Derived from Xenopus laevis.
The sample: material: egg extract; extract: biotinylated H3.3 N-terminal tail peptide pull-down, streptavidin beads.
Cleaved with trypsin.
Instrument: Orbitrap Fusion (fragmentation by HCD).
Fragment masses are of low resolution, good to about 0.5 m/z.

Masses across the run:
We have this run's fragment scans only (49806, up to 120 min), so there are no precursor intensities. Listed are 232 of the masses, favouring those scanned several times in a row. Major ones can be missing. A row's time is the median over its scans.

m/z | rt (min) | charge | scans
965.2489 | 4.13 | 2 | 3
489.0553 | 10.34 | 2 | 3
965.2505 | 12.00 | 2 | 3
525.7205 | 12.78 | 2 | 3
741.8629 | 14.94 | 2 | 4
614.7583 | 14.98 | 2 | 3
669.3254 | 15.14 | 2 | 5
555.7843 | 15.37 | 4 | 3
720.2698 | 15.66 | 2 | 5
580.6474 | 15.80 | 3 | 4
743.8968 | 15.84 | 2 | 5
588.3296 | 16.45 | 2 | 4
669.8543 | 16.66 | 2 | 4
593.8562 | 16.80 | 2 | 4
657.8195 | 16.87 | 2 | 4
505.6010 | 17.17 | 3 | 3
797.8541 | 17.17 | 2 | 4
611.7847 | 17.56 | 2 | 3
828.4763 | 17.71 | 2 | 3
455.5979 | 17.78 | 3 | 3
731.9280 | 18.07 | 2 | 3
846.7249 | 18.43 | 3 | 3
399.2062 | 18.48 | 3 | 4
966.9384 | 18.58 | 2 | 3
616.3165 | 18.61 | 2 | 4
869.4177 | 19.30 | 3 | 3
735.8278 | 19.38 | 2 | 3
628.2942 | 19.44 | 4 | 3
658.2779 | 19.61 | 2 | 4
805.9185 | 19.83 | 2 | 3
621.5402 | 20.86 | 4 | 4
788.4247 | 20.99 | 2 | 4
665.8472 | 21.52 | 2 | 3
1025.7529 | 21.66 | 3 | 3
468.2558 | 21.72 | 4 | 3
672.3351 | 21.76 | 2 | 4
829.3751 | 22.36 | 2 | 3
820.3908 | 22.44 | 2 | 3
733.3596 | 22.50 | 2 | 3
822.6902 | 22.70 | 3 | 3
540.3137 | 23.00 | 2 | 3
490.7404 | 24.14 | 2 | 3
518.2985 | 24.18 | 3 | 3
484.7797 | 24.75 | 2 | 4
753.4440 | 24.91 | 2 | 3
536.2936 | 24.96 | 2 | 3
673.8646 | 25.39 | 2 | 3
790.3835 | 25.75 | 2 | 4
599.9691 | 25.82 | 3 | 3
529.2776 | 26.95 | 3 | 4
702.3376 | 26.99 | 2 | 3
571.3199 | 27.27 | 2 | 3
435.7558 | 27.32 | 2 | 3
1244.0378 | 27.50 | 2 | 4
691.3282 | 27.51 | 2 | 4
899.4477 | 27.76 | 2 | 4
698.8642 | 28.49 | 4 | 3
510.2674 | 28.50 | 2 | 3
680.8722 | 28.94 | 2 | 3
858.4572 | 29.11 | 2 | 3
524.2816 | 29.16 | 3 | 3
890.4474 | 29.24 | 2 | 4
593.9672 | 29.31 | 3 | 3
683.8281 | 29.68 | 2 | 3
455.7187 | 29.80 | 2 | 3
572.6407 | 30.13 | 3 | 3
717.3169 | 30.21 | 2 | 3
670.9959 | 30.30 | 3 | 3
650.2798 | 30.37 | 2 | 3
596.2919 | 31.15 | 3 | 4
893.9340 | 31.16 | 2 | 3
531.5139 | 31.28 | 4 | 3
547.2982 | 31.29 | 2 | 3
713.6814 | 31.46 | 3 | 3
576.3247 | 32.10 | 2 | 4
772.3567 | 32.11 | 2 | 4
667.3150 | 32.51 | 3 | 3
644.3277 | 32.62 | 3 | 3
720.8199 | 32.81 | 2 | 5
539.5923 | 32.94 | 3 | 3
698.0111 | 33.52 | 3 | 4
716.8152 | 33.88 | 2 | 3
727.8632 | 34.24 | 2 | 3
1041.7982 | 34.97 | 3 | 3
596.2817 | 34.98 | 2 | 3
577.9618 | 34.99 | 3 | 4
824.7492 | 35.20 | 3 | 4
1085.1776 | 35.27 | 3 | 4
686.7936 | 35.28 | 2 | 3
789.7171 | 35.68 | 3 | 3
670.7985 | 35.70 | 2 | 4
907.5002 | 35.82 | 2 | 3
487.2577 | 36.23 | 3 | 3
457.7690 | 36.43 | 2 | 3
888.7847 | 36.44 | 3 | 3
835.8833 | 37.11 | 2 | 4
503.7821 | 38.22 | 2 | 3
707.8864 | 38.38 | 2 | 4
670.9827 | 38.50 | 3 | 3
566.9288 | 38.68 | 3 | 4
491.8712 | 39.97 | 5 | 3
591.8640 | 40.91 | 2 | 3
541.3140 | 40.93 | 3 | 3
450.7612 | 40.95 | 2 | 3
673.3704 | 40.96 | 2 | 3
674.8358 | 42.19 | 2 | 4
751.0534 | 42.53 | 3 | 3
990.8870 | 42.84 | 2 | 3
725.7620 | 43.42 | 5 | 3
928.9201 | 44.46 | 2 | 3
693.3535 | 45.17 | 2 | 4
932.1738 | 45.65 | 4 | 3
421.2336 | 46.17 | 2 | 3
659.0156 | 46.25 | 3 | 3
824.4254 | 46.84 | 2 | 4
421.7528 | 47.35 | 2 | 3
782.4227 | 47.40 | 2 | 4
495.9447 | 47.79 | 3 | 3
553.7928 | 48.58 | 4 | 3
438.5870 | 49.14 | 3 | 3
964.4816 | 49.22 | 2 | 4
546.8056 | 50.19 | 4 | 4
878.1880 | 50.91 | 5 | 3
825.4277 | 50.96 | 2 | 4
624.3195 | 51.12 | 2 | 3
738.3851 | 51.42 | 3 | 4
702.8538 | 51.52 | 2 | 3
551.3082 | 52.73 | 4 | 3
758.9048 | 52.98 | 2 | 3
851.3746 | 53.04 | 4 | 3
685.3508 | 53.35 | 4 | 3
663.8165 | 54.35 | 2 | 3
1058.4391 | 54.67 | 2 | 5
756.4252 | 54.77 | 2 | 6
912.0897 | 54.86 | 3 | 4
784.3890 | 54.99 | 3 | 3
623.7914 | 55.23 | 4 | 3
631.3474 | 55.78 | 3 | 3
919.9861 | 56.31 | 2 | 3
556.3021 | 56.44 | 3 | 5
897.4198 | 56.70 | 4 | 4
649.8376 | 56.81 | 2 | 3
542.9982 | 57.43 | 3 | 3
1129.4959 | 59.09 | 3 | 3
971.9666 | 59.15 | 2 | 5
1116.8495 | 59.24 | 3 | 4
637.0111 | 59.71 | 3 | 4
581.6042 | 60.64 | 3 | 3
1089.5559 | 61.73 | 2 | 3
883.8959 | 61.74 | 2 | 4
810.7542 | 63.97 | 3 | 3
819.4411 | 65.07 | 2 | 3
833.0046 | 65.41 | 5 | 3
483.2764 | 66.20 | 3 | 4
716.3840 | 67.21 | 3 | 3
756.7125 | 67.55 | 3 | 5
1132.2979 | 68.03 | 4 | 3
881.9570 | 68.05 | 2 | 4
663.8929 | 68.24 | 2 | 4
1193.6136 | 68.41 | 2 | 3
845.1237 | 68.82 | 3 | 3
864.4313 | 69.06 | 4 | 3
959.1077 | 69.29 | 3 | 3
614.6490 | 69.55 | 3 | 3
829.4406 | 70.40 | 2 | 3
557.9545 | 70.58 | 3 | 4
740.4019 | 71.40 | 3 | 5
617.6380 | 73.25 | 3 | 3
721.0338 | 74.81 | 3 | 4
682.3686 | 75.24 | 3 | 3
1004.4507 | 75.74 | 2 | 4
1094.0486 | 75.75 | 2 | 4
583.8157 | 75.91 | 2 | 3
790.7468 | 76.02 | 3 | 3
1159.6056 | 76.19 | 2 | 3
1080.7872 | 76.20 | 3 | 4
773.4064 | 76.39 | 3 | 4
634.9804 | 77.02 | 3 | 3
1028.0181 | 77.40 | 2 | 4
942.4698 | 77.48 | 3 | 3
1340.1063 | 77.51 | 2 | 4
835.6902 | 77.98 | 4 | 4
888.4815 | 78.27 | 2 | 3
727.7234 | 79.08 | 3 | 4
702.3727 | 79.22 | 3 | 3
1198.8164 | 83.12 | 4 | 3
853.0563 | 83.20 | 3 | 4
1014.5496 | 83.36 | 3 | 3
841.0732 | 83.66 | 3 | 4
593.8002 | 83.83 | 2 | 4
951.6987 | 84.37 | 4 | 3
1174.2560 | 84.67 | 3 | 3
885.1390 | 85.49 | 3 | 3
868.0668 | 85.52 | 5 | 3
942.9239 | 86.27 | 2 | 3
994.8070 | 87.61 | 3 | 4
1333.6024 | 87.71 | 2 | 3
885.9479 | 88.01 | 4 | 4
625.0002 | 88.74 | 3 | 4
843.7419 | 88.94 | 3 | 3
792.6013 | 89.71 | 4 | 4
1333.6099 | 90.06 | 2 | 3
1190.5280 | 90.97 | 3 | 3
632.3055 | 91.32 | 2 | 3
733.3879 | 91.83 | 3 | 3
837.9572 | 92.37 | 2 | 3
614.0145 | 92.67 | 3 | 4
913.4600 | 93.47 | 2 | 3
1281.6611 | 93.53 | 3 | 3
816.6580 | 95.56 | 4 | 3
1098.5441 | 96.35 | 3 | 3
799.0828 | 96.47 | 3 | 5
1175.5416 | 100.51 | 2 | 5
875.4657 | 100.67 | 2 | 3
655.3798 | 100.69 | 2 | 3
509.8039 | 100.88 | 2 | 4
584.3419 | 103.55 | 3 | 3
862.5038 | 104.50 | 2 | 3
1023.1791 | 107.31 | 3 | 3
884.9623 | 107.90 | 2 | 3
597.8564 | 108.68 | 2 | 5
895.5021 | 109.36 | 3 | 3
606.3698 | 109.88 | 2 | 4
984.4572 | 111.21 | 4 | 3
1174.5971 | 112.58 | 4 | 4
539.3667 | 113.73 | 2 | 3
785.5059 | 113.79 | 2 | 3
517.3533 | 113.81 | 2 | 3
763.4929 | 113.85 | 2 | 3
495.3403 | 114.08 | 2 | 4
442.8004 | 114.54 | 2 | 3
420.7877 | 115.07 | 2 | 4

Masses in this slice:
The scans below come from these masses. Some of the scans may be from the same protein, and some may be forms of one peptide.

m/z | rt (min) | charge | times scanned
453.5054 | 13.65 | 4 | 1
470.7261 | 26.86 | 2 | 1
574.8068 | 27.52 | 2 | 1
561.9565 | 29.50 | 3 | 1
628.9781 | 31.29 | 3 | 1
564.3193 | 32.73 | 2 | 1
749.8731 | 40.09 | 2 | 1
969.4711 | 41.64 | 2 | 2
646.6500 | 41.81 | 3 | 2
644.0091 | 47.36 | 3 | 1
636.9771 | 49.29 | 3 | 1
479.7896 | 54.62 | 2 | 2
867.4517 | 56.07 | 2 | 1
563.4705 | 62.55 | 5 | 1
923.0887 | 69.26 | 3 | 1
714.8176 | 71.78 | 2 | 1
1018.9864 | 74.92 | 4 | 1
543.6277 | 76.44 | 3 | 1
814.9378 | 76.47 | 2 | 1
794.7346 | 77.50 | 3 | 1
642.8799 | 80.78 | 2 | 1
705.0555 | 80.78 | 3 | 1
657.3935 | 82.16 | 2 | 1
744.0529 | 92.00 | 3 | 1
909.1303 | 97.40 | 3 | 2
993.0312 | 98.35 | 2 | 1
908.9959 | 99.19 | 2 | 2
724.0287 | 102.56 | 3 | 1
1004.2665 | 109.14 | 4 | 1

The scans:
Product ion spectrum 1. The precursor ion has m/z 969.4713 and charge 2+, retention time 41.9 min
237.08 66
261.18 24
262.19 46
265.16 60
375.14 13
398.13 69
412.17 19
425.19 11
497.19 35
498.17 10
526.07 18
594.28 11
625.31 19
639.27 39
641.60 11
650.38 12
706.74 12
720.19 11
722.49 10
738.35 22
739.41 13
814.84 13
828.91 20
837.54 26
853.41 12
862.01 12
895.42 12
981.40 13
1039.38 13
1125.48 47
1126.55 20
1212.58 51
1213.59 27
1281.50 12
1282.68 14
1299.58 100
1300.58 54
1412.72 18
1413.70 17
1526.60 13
Sequence: TYFNLSSGSQDIQVHGGK
Confidence: likely
Also possible: TYFNLSSGSQDLQVHGGK [long shot]
The sequence fits with Ile and with Leu.
Source protein: Globin domain-containing protein (XELAEV_18045095mg, A0A974BZX8)
Fragment annotation for the leading candidate: 237.08 -> a2 | 261.18 -> y3 | 265.16 -> b2 | 398.13 -> y4 | 412.17 -> b3 | 497.19 -> y5 | 526.07 -> b4 | 625.31 -> y6 | 639.27 -> b5 | 650.38 -> y13^2 | 706.74 -> y14^2 | 738.35 -> y7 | 739.41 -> y7+i | 837.54 -> y16^2 | 853.41 -> y8 | 981.40 -> y9 | 1125.48 -> y11 | 1126.55 -> y11+i | 1212.58 -> y12 | 1213.59 -> y12+i | 1281.50 -> y13-H2O | 1299.58 -> y13 | 1300.58 -> y13+i | 1412.72 -> y14 | 1413.70 -> y14+i | 1526.60 -> y15

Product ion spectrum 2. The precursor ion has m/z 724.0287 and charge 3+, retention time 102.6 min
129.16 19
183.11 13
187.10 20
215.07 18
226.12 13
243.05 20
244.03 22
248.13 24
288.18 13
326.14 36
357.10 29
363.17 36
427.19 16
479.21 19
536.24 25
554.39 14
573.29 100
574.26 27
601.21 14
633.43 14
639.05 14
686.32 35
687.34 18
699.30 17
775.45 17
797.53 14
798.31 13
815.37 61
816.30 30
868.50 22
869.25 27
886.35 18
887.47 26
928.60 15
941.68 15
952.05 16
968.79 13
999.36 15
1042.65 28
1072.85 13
Sequence: QYFGGFGEIENIELPIDTK
Confidence: near certain
Also possible: none
Source protein: Heterogeneous nuclear ribonucleoprotein D-like-A (hnrnpdl-a, Q7ZX83)
Fragment annotation: 129.16 -> y1-H2O | 248.13 -> y2 | 363.17 -> y3 | 479.21 -> b4-NH3 | 536.24 -> b5-NH3 | 573.29 -> y5 | 574.26 -> y5+i | 686.32 -> y6 | 687.34 -> y6+i | 815.37 -> y7 | 816.30 -> y7+i | 869.25 -> b8-NH3 | 886.35 -> b8 | 928.60 -> y8 | 999.36 -> b9 | 1042.65 -> y9

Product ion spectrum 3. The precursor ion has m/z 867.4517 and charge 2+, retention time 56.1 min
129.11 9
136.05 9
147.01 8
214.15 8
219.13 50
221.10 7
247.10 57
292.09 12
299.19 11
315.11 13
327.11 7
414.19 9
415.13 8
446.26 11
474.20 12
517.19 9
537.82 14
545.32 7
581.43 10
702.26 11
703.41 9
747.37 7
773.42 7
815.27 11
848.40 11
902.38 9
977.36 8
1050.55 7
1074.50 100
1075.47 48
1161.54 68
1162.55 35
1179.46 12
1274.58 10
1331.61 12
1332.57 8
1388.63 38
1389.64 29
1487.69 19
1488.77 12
Sequence: VFVGGLSPETTEEQIK
Confidence: near certain
Also possible: none
Source protein: Heterogeneous nuclear ribonucleoprotein D-like-A (hnrnpdl-a, Q7ZX83) (or a close relative)
Fragment annotation: 129.11 -> y1-H2O | 147.01 -> y1 | 219.13 -> a2 | 247.10 -> b2 | 517.19 -> y4 | 537.82 -> y9^2 | 545.32 -> a6 | 581.43 -> y10^2 | 747.37 -> y6 | 848.40 -> y7 | 977.36 -> y8 | 1074.50 -> y9 | 1075.47 -> y9+i | 1161.54 -> y10 | 1162.55 -> y10+i | 1274.58 -> y11 | 1331.61 -> y12 | 1332.57 -> y12+i | 1388.63 -> y13 | 1389.64 -> y13+i | 1487.69 -> y14 | 1488.77 -> y14+i

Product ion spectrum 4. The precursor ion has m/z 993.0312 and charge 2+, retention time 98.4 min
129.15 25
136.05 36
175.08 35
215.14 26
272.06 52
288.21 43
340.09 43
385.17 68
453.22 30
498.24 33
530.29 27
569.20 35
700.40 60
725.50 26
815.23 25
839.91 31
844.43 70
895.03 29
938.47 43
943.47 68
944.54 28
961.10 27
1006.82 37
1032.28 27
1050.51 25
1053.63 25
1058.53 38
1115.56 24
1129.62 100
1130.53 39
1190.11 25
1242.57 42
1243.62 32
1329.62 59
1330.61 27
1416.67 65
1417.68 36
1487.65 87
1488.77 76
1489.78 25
Sequence: AAELIASSLADAGDGLIELR
Confidence: near certain
Also possible: none
Source protein: a variant or close relative of Prohibitin (phb1.S, A0A974H0G9)
Fragment annotation: 175.08 -> y1 | 272.06 -> b3 | 288.21 -> y2 | 385.17 -> b4 | 498.24 -> b5 | 530.29 -> y4 | 569.20 -> b6 | 700.40 -> y6 | 815.23 -> y7 | 943.47 -> y9 | 944.54 -> y9+i | 1058.53 -> y10 | 1129.62 -> y11 | 1130.53 -> y11+i | 1242.57 -> y12 | 1243.62 -> y12+i | 1329.62 -> y13 | 1330.61 -> y13+i | 1416.67 -> y14 | 1417.68 -> y14+i | 1487.65 -> y15 | 1488.77 -> y15+i

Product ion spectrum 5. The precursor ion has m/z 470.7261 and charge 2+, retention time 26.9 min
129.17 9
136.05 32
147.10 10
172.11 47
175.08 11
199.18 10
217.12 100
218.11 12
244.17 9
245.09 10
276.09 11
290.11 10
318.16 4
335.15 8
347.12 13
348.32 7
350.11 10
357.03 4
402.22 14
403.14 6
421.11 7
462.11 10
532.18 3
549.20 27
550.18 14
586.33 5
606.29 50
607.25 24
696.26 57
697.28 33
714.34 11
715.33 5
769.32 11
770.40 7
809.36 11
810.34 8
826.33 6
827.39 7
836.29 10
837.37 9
Sequence: MIFSDAEK
Confidence: near certain
Also possible: none
Source protein: Globin domain-containing protein (XELAEV_18045095mg, A0A974BZX8)
Fragment annotation: 147.10 -> y1 | 217.12 -> a2 | 245.09 -> b2 | 276.09 -> y2 | 347.12 -> y3 | 532.18 -> y5-NH3 | 549.20 -> y5 | 696.26 -> y6 | 697.28 -> y6+i | 809.36 -> y7

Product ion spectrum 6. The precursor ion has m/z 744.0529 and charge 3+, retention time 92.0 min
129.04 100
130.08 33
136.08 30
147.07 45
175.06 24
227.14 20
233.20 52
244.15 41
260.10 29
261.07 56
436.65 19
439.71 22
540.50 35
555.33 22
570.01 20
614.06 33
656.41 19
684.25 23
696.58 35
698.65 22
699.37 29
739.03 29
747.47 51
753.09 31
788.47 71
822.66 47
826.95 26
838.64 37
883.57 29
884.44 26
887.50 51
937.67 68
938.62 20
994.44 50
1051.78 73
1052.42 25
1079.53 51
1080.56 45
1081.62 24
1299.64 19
Sequence: KDLTEYLSRFGEVLDCTIK
Confidence: very likely
Also possible: none
Source protein: Heterogeneous nuclear ribonucleoprotein D-like-A (hnrnpdl-a, Q7ZX83) (or a close relative)
Fragment annotation: 129.04 -> y1-H2O | 136.08 -> immonium Y | 147.07 -> y1 | 227.14 -> b2-NH3 | 244.15 -> b2 | 260.10 -> y2 | 684.25 -> y12^2 | 822.66 -> y14^2 | 937.67 -> y16^2 | 994.44 -> y17^2 | 1051.78 -> y18^2

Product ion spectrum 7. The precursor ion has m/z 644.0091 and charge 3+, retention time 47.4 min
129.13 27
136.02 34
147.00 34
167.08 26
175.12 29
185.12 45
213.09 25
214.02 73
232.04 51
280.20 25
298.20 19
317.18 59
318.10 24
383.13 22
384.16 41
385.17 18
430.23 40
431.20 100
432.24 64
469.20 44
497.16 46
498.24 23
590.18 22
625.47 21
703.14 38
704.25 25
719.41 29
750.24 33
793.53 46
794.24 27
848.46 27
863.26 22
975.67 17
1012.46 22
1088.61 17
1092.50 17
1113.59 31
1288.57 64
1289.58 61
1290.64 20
Sequence: SSGLPSIPVQTISSEDGKK
Confidence: near certain
Also possible: none
Source protein: Transferrin receptor protein 1 (tfrc.L, A0A1L8G9X7)
Fragment annotation: 147.00 -> y1 | 167.08 -> y3^2 | 175.12 -> b2 | 214.02 -> b3-H2O | 232.04 -> b3 | 430.23 -> y12^3 | 497.16 -> y14^3 | 625.47 -> b13-H2O^2 | 750.24 -> y7 | 793.53 -> y15^2 | 863.26 -> y8 | 1092.50 -> y10 | 1288.57 -> y12 | 1289.58 -> y12+i

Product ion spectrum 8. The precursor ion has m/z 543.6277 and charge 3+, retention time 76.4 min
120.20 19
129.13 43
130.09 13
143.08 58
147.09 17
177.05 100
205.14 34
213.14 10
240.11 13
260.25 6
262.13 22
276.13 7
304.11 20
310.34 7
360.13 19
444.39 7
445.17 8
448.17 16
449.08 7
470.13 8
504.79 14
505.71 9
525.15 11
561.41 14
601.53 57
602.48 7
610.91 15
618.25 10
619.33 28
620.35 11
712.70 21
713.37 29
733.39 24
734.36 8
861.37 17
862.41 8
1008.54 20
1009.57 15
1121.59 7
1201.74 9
Sequence: GFGFVLFKDAVSVDK
Confidence: near certain
Also possible: none
Source protein: Heterogeneous nuclear ribonucleoprotein D-like-A (hnrnpdl-a, Q7ZX83) (or a close relative)
Fragment annotation: 120.20 -> immonium F | 129.13 -> y1-H2O | 147.09 -> y1 | 177.05 -> a2 | 205.14 -> b2 | 262.13 -> y2 or b3 | 448.17 -> y4 | 449.08 -> y4+i | 504.79 -> y9^2 | 561.41 -> y10^2 | 610.91 -> y11^2 | 618.25 -> y6 | 713.37 -> y13^2 | 733.39 -> y7 | 734.36 -> y7+i | 861.37 -> y8 | 862.41 -> y8+i | 1008.54 -> y9 | 1009.57 -> y9+i | 1121.59 -> y10

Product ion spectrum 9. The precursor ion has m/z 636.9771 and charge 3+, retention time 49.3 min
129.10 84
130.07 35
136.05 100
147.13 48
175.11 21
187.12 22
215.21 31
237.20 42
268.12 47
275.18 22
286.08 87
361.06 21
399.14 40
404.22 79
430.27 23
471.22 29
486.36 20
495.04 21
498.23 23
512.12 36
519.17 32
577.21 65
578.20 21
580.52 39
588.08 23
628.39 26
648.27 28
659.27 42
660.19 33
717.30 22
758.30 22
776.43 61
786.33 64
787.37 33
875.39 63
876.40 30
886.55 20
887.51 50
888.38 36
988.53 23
Sequence: RGFC(+47.98)FVTYTGEEPVKK
Confidence: very likely
Also possible: none
Source protein: Heterogeneous nuclear ribonucleoprotein D-like-A (hnrnpdl-a, Q7ZX83)
Fragment annotation: 129.10 -> a1 or y1-H2O | 136.05 -> immonium Y | 147.13 -> y1 | 275.18 -> y2 | 361.06 -> b3 | 430.27 -> b7^2 | 471.22 -> y4 | 495.04 -> b4-NH3 | 512.12 -> b4 | 659.27 -> b5 | 758.30 -> b6 | 786.33 -> y7 | 787.37 -> y7+i | 887.51 -> y8 | 888.38 -> y8+i

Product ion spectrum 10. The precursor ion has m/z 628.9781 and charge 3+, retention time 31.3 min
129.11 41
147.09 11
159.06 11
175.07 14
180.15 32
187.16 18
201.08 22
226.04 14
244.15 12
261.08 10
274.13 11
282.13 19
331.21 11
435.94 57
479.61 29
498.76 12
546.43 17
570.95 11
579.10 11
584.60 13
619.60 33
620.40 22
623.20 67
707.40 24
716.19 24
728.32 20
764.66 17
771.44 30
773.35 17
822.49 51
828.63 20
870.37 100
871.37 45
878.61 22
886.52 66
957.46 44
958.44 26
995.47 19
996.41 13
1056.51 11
Sequence: ETLAKPATDSEASEPPNK
Confidence: near certain
Also possible: none
Source protein: Little elongation complex subunit 2 isoform X1 (ice2.L, A0A8J0UJP5)
Fragment annotation: 129.11 -> y1-H2O | 147.09 -> y1 | 244.15 -> y2-NH3 | 261.08 -> y2 | 479.61 -> y9^2 | 498.76 -> b10-H2O^2 | 716.19 -> b14^2 | 764.66 -> b15^2 | 771.44 -> y15^2 | 870.37 -> b17^2 | 878.61 -> y17^2

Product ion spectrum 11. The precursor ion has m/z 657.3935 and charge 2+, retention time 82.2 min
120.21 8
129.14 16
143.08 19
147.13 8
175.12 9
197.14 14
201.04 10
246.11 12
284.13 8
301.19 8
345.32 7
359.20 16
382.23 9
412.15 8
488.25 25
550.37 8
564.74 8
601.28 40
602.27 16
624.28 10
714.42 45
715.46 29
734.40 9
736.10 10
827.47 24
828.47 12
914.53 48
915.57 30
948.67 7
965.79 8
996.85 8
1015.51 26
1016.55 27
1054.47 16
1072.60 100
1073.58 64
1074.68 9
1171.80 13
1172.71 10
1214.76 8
Sequence: AAVGTSLLLELAR
Confidence: near certain
Also possible: none
Source protein: Transferrin receptor protein 1 (tfrc.L, A0A1L8G9X7)
Fragment annotation: 143.08 -> b2 | 175.12 -> y1 | 246.11 -> y2 | 359.20 -> y3 | 382.23 -> b5-H2O | 488.25 -> y4 | 601.28 -> y5 | 602.27 -> y5+i | 714.42 -> y6 | 827.47 -> y7 | 828.47 -> y7+i | 914.53 -> y8 | 915.57 -> y8+i | 1015.51 -> y9 | 1072.60 -> y10 | 1073.58 -> y10+i | 1171.80 -> y11 | 1172.71 -> y11+i

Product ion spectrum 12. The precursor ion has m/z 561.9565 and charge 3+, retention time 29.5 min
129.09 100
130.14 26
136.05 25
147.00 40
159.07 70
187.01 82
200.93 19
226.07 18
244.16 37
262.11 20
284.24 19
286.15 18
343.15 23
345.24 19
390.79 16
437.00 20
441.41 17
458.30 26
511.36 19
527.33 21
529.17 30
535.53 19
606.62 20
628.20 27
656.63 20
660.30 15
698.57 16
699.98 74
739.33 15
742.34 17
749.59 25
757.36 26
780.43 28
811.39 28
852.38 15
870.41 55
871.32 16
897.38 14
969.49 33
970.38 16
Sequence: DAVSVDKVLETNEHK
Confidence: near certain
Also possible: none
Source protein: Heterogeneous nuclear ribonucleoprotein D-like-A (hnrnpdl-a, Q7ZX83)
Fragment annotation: 129.09 -> y1-H2O | 147.00 -> y1 | 159.07 -> a2 | 187.01 -> b2 | 284.24 -> y2 | 286.15 -> b3 | 345.24 -> a4 | 527.33 -> y4 | 529.17 -> b10^2 | 606.62 -> y10^2 | 628.20 -> y5 | 656.63 -> y11^2 | 699.98 -> y12^2 | 739.33 -> y6-H2O | 749.59 -> y13^2 | 757.36 -> y6 | 870.41 -> y7 | 871.32 -> y7+i | 969.49 -> y8 | 970.38 -> y8+i

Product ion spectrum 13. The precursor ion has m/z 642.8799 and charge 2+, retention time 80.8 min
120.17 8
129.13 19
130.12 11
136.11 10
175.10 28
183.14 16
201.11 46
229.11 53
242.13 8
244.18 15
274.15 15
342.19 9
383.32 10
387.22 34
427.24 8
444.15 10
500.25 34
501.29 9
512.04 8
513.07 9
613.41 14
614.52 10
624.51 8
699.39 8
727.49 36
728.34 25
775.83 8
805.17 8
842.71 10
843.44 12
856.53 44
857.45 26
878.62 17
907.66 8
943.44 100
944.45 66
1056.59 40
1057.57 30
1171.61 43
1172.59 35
Sequence: IDLSENLILVR
Confidence: near certain
Also possible: none
Source protein: Transferrin receptor protein 1 (tfrc.L, A0A1L8G9X7)
Fragment annotation: 175.10 -> y1 | 201.11 -> a2 | 229.11 -> b2 | 274.15 -> y2 | 342.19 -> b3 | 387.22 -> y3 | 500.25 -> y4 | 501.29 -> y4+i | 613.41 -> y5 | 727.49 -> y6 | 856.53 -> y7 | 857.45 -> y7+i | 943.44 -> y8 | 944.45 -> y8+i | 1056.59 -> y9 | 1057.57 -> y9+i | 1171.61 -> y10 | 1172.59 -> y10+i

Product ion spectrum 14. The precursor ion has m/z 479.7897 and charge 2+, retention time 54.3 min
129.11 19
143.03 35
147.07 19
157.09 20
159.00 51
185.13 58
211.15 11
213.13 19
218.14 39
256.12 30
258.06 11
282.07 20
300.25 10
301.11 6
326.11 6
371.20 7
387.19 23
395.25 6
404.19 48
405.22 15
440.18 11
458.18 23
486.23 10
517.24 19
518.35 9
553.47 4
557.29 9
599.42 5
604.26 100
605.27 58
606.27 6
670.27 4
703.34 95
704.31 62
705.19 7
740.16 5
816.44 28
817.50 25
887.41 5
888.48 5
Sequence: AAIVSLWAK
Confidence: near certain
Also possible: none
Source protein: Globin domain-containing protein (XELAEV_18045095mg, A0A974BZX8)
Fragment annotation: 129.11 -> y1-H2O | 143.03 -> b2 | 147.07 -> y1 | 159.00 -> immonium W | 218.14 -> y2 | 256.12 -> b3 | 387.19 -> y3-NH3 | 404.19 -> y3 | 405.22 -> y3+i | 517.24 -> y4 | 518.35 -> y4+i | 604.26 -> y5 | 703.34 -> y6 | 816.44 -> y7 | 887.41 -> y8

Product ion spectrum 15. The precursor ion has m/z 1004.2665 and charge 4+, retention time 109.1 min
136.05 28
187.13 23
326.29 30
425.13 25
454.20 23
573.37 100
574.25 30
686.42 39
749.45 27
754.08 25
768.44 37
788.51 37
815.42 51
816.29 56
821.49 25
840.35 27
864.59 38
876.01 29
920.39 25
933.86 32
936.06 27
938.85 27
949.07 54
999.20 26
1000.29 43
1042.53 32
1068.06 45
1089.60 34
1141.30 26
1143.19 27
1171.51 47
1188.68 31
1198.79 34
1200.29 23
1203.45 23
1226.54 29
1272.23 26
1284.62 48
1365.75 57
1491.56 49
Sequence: KVFVGGLSPETTEEQIKQYFGGFGEIENIELPIDTK isolated at M+1
Confidence: very likely
Also possible: none
Source protein: Heterogeneous nuclear ribonucleoprotein D-like-A (hnrnpdl-a, Q7ZX83)
Fragment annotation: 136.05 -> immonium Y | 573.37 -> y5 | 574.25 -> y5+i | 686.42 -> y6 | 788.51 -> b8 | 815.42 -> y7 | 1042.53 -> y9 | 1068.06 -> b19^2 | 1171.51 -> y10 | 1198.79 -> b22^2 | 1272.23 -> b23^2 | 1284.62 -> y11

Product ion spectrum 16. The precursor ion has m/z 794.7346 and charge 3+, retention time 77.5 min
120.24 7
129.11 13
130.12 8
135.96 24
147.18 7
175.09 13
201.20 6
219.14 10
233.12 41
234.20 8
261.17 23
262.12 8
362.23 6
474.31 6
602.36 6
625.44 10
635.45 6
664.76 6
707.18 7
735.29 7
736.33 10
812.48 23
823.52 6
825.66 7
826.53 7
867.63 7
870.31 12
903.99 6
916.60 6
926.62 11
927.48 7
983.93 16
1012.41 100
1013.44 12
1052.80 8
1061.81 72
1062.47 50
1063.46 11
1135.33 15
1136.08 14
Sequence: IFVGNIDERTSEGEVTALFER
Confidence: near certain
Also possible: none
Source protein: RNA-binding protein 14 (LOC398498, Q7ZWW0)
Fragment annotation: 120.24 -> immonium F | 175.09 -> y1 | 233.12 -> a2 | 261.17 -> b2 | 635.45 -> y5 | 736.33 -> y6 | 812.48 -> y14^2 | 870.31 -> y15^2 or b8-H2O | 926.62 -> y16^2 | 983.93 -> y17^2 | 1012.41 -> y18^2 | 1052.80 -> y19-H2O^2 or y19-NH3^2 | 1061.81 -> y19^2 | 1135.33 -> y20^2

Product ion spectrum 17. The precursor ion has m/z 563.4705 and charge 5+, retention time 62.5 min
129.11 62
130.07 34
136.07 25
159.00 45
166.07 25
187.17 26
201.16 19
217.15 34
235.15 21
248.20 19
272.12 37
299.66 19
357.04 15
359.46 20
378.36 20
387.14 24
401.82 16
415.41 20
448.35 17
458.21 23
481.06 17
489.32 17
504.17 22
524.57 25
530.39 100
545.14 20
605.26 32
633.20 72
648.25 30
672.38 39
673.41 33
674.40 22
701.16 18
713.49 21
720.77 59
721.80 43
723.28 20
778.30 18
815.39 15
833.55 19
Sequence: MDRTEISQWILPHDYDHADLETK
Confidence: very likely
Also possible: none
Source protein: reticulocalbin 3 L homeolog isoform X1 (rcn3.L, A0A8J0T8K1)
Fragment annotation: 129.11 -> y1-H2O | 136.07 -> immonium Y | 159.00 -> immonium W | 248.20 -> y2 | 481.06 -> y12^3 or b8^2 | 504.17 -> b4 | 605.26 -> y5 | 633.20 -> b5 | 672.38 -> y11^2 | 713.49 -> b17^3 | 720.77 -> y12^2 | 815.39 -> b7-H2O

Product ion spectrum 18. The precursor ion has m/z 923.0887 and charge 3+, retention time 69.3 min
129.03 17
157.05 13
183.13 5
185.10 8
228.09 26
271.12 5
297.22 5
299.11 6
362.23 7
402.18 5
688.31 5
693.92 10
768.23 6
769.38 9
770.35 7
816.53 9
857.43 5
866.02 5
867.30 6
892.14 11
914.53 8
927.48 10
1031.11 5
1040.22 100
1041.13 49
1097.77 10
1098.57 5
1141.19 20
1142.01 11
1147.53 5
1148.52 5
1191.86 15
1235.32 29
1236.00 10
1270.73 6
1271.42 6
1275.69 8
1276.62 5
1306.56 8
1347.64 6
Sequence: GVAASTSDPQAASDMLDSARDVMEGSAK
Confidence: very likely
Also possible: none
Source protein: Talin-2 isoform X1 (LOC108711290, A0A8J1MMB4)
Fragment annotation: 129.03 -> a2 or y1-H2O | 157.05 -> b2 | 228.09 -> b3 | 271.12 -> a4 | 299.11 -> b4 | 362.23 -> y4 | 693.92 -> y20^3 | 768.23 -> b9-H2O | 892.14 -> y17^2 | 914.53 -> b10 | 927.48 -> y18^2 | 1031.11 -> y20-H2O^2 | 1040.22 -> y20^2 | 1097.77 -> y21^2 | 1141.19 -> y22^2 | 1191.86 -> y23^2 | 1235.32 -> y24^2 | 1270.73 -> y25^2 | 1275.69 -> b26^2 | 1306.56 -> y26^2

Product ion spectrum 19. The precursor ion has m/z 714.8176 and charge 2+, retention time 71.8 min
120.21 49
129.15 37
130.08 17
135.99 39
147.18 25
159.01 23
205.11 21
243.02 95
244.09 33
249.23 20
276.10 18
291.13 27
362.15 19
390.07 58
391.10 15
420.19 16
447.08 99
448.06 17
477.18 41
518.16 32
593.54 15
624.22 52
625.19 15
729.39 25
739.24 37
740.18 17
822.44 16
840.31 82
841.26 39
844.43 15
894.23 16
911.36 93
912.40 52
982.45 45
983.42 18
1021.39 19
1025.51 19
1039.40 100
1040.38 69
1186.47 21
Sequence: (+42.01)-AEFGAATDFGEGSK
Confidence: near certain
Also possible: none
Source protein: a variant or close relative of Heterogeneous nuclear ribonucleoprotein D-like-A (hnrnpdl-a, Q7ZX83)
Fragment annotation: 120.21 -> immonium F | 147.18 -> y1 | 243.02 -> b2 | 291.13 -> y3 | 362.15 -> a3 | 390.07 -> b3 | 391.10 -> b3+i | 420.19 -> y4 | 447.08 -> b4 | 448.06 -> b4+i | 477.18 -> y5 | 518.16 -> b5 | 624.22 -> y6 | 625.19 -> y6+i | 739.24 -> y7 | 740.18 -> y7+i | 840.31 -> y8 | 841.26 -> y8+i | 894.23 -> y9-NH3 | 911.36 -> y9 | 912.40 -> y9+i | 982.45 -> y10 | 983.42 -> y10+i | 1021.39 -> y11-H2O | 1039.40 -> y11 | 1040.38 -> y11+i | 1186.47 -> y12

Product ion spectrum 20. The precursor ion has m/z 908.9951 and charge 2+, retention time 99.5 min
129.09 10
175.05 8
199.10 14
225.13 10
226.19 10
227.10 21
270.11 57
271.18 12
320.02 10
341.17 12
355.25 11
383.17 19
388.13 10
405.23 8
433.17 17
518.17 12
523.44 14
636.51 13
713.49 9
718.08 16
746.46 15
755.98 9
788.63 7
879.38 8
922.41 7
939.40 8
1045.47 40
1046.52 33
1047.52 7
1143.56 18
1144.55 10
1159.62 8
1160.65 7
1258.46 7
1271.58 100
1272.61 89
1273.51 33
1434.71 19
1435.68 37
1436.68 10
Sequence: GVLIYPEPSDLTFPLR
Confidence: very likely
Also possible: none
Source protein: Transferrin receptor protein 1 (tfrc.L, A0A1L8G9X7)
Fragment annotation: 129.09 -> a2 | 175.05 -> y1 | 270.11 -> b3 | 355.25 -> a4 | 383.17 -> b4 | 518.17 -> a5 | 523.44 -> y9^2 | 636.51 -> y11^2 | 718.08 -> y12^2 | 746.46 -> y6 | 939.40 -> b9-NH3 | 1045.47 -> y9 | 1046.52 -> y9+i | 1271.58 -> y11 | 1272.61 -> y11+i | 1434.71 -> y12

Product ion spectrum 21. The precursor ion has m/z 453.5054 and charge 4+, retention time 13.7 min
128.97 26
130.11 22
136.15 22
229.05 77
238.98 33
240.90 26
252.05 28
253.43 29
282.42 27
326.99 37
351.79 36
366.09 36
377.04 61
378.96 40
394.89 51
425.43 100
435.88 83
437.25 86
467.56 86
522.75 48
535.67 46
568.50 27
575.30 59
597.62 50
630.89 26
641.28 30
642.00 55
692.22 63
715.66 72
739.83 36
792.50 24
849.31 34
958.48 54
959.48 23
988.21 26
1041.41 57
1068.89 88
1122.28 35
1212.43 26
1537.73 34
Sequence: unidentified

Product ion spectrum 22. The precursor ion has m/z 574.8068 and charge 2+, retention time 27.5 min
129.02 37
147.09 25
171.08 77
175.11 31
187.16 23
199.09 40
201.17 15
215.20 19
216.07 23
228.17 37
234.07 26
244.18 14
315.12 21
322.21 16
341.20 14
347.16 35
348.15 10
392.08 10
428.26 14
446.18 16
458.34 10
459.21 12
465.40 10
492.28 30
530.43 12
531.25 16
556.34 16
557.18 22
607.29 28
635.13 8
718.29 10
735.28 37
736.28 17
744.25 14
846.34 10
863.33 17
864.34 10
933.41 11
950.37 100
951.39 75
Sequence: VVSQQDGIFR
Confidence: near certain
Also possible: none
Source protein: Phosphatidylinositol-3-phosphatase SAC1 (sacm1l, Q6GM29)
Fragment annotation: 171.08 -> a2 | 175.11 -> y1 | 199.09 -> b2 | 322.21 -> y2 | 492.28 -> y4 | 607.29 -> y5 | 718.29 -> y6-NH3 | 735.28 -> y6 | 736.28 -> y6+i | 846.34 -> y7-NH3 | 863.33 -> y7 | 864.34 -> y7+i | 933.41 -> y8-NH3 | 950.37 -> y8 | 951.39 -> y8+i

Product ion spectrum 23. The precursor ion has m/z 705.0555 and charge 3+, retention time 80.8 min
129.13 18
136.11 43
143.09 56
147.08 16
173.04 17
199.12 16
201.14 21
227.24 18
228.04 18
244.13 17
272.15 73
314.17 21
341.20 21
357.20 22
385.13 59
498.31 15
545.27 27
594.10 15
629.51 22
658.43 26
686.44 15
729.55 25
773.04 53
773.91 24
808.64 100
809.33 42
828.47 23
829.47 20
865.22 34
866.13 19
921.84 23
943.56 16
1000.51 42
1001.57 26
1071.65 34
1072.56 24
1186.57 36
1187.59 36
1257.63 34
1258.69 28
Against scan 4, this peptide measures about 128.10 Da heavier. Shared peaks include scan 4's b3, b4 and b5. Shifted by that mass: that scan's y4 to 658.43 (y5 here), y6 to 828.47 (y7 here), y7 to 943.56 (y8 here), y9 to 1071.65 (y10 here), y10 to 1186.57 (y11 here).
Sequence: AAELIASSLADAGDGLIELRK
Confidence: near certain
Also possible: none
Source protein: a variant or close relative of Prohibitin (phb1.S, A0A974H0G9)
Fragment annotation: 129.13 -> y1-H2O | 143.09 -> b2 | 147.08 -> y1 | 244.13 -> a3 | 272.15 -> b3 | 357.20 -> a4 | 385.13 -> b4 | 498.31 -> b5 | 545.27 -> y4 | 594.10 -> y11^2 | 629.51 -> y12^2 | 658.43 -> y5 | 729.55 -> y14^2 | 773.04 -> y15^2 | 808.64 -> y16^2 | 828.47 -> y7 | 865.22 -> y17^2 | 921.84 -> y18^2 | 943.56 -> y8 | 1000.51 -> y9 | 1001.57 -> y9+i | 1071.65 -> y10 | 1072.56 -> y10+i | 1186.57 -> y11 | 1257.63 -> y12 | 1258.69 -> y12+i

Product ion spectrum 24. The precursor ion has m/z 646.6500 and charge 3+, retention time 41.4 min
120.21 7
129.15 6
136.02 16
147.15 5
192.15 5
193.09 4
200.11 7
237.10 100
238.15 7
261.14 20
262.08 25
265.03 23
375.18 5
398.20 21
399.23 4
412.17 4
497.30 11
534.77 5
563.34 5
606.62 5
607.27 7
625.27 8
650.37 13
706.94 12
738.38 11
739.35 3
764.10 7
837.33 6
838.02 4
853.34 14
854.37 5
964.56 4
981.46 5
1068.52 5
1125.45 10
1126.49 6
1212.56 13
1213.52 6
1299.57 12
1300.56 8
Sequence: TYFNLSSGSQDIQVHGGK
Confidence: likely
Also possible: TYFNLSSGSQDLQVHGGK [long shot]
The sequence fits with Ile and with Leu.
Source protein: Globin domain-containing protein (XELAEV_18045095mg, A0A974BZX8)
Fragment annotation for the leading candidate: 129.15 -> y1-H2O | 136.02 -> immonium Y | 147.15 -> y1 | 237.10 -> a2 | 261.14 -> y3 | 265.03 -> b2 | 398.20 -> y4 | 399.23 -> y4+i | 412.17 -> b3 | 497.30 -> y5 | 563.34 -> y11^2 | 625.27 -> y6 | 650.37 -> y13^2 | 706.94 -> y14^2 | 738.38 -> y7 | 739.35 -> y7+i | 764.10 -> y15^2 | 837.33 -> y16^2 | 853.34 -> y8 or b8-NH3 | 981.46 -> y9 | 1068.52 -> y10 | 1125.45 -> y11 | 1126.49 -> y11+i | 1212.56 -> y12 | 1213.52 -> y12+i | 1299.57 -> y13 | 1300.56 -> y13+i

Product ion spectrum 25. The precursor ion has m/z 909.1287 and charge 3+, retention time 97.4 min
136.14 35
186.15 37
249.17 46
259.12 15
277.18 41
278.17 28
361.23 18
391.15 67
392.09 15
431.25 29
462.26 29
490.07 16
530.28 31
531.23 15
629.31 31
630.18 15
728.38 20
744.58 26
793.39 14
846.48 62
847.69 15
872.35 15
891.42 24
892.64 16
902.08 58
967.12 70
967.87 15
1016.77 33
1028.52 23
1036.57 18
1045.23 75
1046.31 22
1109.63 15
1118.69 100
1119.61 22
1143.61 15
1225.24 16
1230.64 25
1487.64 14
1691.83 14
Sequence: IYNVFGVIQGFEQSDHYVVVGAQR
Confidence: near certain
Also possible: none
Source protein: Transferrin receptor protein 1 (tfrc.L, A0A1L8G9X7)
Fragment annotation: 136.14 -> immonium Y | 249.17 -> a2 | 259.12 -> b2-H2O | 277.18 -> b2 | 391.15 -> b3 | 392.09 -> b3+i | 431.25 -> y4 | 462.26 -> a4 | 530.28 -> y5 | 531.23 -> y5+i | 629.31 -> y6 | 630.18 -> y6+i | 728.38 -> y7 | 744.58 -> y13^2 | 793.39 -> b7 | 846.48 -> y15^2 | 891.42 -> y8 | 967.12 -> y17^2 | 1016.77 -> y18^2 | 1028.52 -> y9 | 1045.23 -> y19^2 | 1109.63 -> y20-H2O^2 | 1118.69 -> y20^2 | 1143.61 -> y10 | 1225.24 -> y22^2 | 1230.64 -> y11 | 1487.64 -> y13 | 1691.83 -> y15

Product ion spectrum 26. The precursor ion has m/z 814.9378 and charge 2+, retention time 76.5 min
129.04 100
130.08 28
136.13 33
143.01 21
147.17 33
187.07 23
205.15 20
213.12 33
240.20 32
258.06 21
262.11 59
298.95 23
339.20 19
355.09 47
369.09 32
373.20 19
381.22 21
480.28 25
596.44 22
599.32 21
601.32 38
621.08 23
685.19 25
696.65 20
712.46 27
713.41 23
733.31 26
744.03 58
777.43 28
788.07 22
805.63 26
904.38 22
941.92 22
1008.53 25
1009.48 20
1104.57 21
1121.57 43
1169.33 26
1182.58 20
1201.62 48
Same neutral mass as scan 8, at another charge and at about the same time. Recurring here: scan 8's b2, y1, y7, y9 and y10.
Sequence: GFGFVLFKDAVSVDK
Confidence: very likely
Also possible: none
Source protein: Heterogeneous nuclear ribonucleoprotein D-like-A (hnrnpdl-a, Q7ZX83) (or a close relative)
Fragment annotation: 129.04 -> y1-H2O | 147.17 -> y1 | 187.07 -> b2-H2O | 205.15 -> b2 | 262.11 -> y2 or b3 | 381.22 -> a4 | 480.28 -> a5 | 601.32 -> y6-NH3 | 733.31 -> y7 | 777.43 -> y14-H2O^2 | 1008.53 -> y9 | 1009.48 -> y9+i | 1104.57 -> y10-NH3 | 1121.57 -> y10

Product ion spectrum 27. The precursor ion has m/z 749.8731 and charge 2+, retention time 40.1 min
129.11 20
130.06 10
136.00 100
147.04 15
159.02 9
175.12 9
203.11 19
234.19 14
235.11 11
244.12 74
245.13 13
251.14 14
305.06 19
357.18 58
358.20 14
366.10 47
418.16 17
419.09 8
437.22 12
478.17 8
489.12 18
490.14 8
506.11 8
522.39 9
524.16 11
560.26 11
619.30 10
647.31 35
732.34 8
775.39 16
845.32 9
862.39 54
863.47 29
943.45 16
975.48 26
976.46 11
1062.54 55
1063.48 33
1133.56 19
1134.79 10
Sequence: SDYASLSQSAALASK
Confidence: near certain
Also possible: none
Source protein: RNA-binding protein 14 (LOC398498, Q7ZWW0)
Fragment annotation: 129.11 -> y1-H2O | 136.00 -> immonium Y | 147.04 -> y1 | 175.12 -> a2 | 203.11 -> b2 | 234.19 -> y2 | 305.06 -> y3 | 366.10 -> b3 | 418.16 -> y4 | 437.22 -> b4 | 489.12 -> y5 | 490.14 -> y5+i | 506.11 -> b5-H2O | 524.16 -> b5 | 560.26 -> y6 | 619.30 -> b6-H2O | 647.31 -> y7 | 775.39 -> y8 | 845.32 -> y9-NH3 | 862.39 -> y9 | 863.47 -> y9+i | 975.48 -> y10 | 976.46 -> y10+i | 1062.54 -> y11 | 1063.48 -> y11+i | 1133.56 -> y12

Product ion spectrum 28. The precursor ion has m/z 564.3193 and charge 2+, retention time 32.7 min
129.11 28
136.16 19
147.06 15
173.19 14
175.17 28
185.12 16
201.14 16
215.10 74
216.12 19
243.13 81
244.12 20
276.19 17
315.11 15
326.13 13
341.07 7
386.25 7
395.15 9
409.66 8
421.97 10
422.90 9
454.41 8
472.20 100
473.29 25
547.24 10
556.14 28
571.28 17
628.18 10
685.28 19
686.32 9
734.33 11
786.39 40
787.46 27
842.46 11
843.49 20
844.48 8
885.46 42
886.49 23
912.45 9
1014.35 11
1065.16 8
Sequence: LEVTNVPVEK
Confidence: near certain
Also possible: none
Source protein: Transferrin receptor protein 1 (tfrc.L, A0A1L8G9X7)
Fragment annotation: 129.11 -> y1-H2O | 147.06 -> y1 | 215.10 -> a2 | 243.13 -> b2 | 276.19 -> y2 | 454.41 -> y4-H2O | 472.20 -> y4 | 473.29 -> y4+i | 571.28 -> y5 | 685.28 -> y6 | 686.32 -> y6+i | 786.39 -> y7 | 787.46 -> y7+i | 885.46 -> y8 | 886.49 -> y8+i | 1014.35 -> y9

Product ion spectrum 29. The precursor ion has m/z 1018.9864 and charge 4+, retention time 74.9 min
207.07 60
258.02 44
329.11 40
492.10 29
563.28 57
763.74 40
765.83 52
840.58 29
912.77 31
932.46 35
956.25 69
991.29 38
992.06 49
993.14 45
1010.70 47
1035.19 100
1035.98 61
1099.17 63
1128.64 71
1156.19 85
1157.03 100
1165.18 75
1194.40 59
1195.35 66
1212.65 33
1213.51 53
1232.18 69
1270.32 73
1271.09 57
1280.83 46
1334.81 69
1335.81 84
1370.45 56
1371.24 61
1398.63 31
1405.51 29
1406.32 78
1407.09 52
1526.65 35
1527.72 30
Sequence: SFQEAQSELNQAAEDLNQSAGEVVHASRGQSGELAAASGK isolated at M+1
Confidence: very likely
Also possible: none
Source protein: Talin-2 isoform X1 (LOC108711290, A0A8J1MMB4)
Fragment annotation: 207.07 -> a2 | 492.10 -> b4 | 563.28 -> b5 | 956.25 -> y20^2 | 991.29 -> y21^2 | 1035.19 -> y22^2 | 1099.17 -> y23^2 or y33^3 | 1156.19 -> y24^2 | 1194.40 -> y36^3 | 1212.65 -> y25^2 | 1270.32 -> y26^2 | 1334.81 -> y27^2 | 1370.45 -> y28^2 | 1405.51 -> y29^2 | 1526.65 -> y16 or y31^2

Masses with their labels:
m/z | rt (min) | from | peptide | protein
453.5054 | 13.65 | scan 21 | no label | -
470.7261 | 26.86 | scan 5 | MIFSDAEK | Globin domain-containing protein (A0A974BZX8)
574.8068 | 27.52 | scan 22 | VVSQQDGIFR | sacm1l
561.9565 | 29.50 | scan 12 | DAVSVDKVLETNEHK | hnrnpdl-a
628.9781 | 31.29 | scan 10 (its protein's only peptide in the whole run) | ETLAKPATDSEASEPPNK | ice2.L (rests on one peptide)
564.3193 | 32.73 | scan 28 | LEVTNVPVEK | tfrc.L
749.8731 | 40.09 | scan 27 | SDYASLSQSAALASK | RNA-binding protein 14 (Q7ZWW0)
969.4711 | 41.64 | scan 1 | TYFNLSSGSQDIQVHGGK (I or L uncertain) | Globin domain-containing protein (A0A974BZX8)
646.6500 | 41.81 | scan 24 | TYFNLSSGSQDIQVHGGK (I or L uncertain) | Globin domain-containing protein (A0A974BZX8)
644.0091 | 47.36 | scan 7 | SSGLPSIPVQTISSEDGKK | tfrc.L
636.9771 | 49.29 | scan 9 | RGFC(+47.98)FVTYTGEEPVKK | hnrnpdl-a
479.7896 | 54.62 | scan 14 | AAIVSLWAK | Globin domain-containing protein (A0A974BZX8)
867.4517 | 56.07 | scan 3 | VFVGGLSPETTEEQIK | hnrnpdl-a (or a close relative)
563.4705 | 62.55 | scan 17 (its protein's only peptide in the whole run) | MDRTEISQWILPHDYDHADLETK | rcn3.L (rests on one peptide)
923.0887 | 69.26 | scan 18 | GVAASTSDPQAASDMLDSARDVMEGSAK | Talin-2 isoform X1 (A0A8J1MMB4)
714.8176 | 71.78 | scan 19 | (+42.01)-AEFGAATDFGEGSK | a variant or close relative of hnrnpdl-a
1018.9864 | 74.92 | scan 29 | SFQEAQSELNQAAEDLNQSAGEVVHASRGQSGELAAASGK isolated at M+1 | Talin-2 isoform X1 (A0A8J1MMB4)
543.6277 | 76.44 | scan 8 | GFGFVLFKDAVSVDK | hnrnpdl-a (or a close relative)
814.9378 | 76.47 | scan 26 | GFGFVLFKDAVSVDK | hnrnpdl-a (or a close relative)
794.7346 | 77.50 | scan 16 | IFVGNIDERTSEGEVTALFER | RNA-binding protein 14 (Q7ZWW0)
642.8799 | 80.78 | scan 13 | IDLSENLILVR | tfrc.L
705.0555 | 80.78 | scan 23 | AAELIASSLADAGDGLIELRK | a variant or close relative of phb1.S
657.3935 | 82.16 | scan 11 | AAVGTSLLLELAR | tfrc.L
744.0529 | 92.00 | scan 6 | KDLTEYLSRFGEVLDCTIK | hnrnpdl-a (or a close relative)
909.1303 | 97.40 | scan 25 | IYNVFGVIQGFEQSDHYVVVGAQR | tfrc.L
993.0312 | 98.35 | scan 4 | AAELIASSLADAGDGLIELR | a variant or close relative of phb1.S
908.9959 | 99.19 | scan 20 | GVLIYPEPSDLTFPLR | tfrc.L
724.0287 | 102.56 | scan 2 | QYFGGFGEIENIELPIDTK | hnrnpdl-a
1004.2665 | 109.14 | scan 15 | KVFVGGLSPETTEEQIKQYFGGFGEIENIELPIDTK isolated at M+1 | hnrnpdl-a

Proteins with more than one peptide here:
- Scans 1, 5, 14 and 24: 3 peptides of Globin domain-containing protein (XELAEV_18045095mg, A0A974BZX8). These scans cover residues 1-17 and 42-59 of its 139 residues.
- Scans 2, 3, 6, 8, 9, 12, 15, 19 and 26: 8 peptides of Heterogeneous nuclear ribonucleoprotein D-like-A (hnrnpdl-a, Q7ZX83) or of its close relatives.
- Scans 4 and 23: 2 peptides of Prohibitin (phb1.S, A0A974H0G9) or of its close relatives.
- Scans 7, 11, 13, 20, 25 and 28: 6 peptides of Transferrin receptor protein 1 (tfrc.L, A0A1L8G9X7). These scans cover residues 254-264, 284-299, 336-354, 386-395, 397-420 and 430-442 of its 775 residues.
- Scans 16 and 27: 2 peptides of RNA-binding protein 14 (LOC398498, Q7ZWW0). These scans cover residues 70-90 and 295-309 of its 531 residues.
- Scans 18 and 29: 2 peptides of Talin-2 isoform X1 (LOC108711290, A0A8J1MMB4). These scans cover residues 1140-1167 and 1237-1276 of its 2567 residues.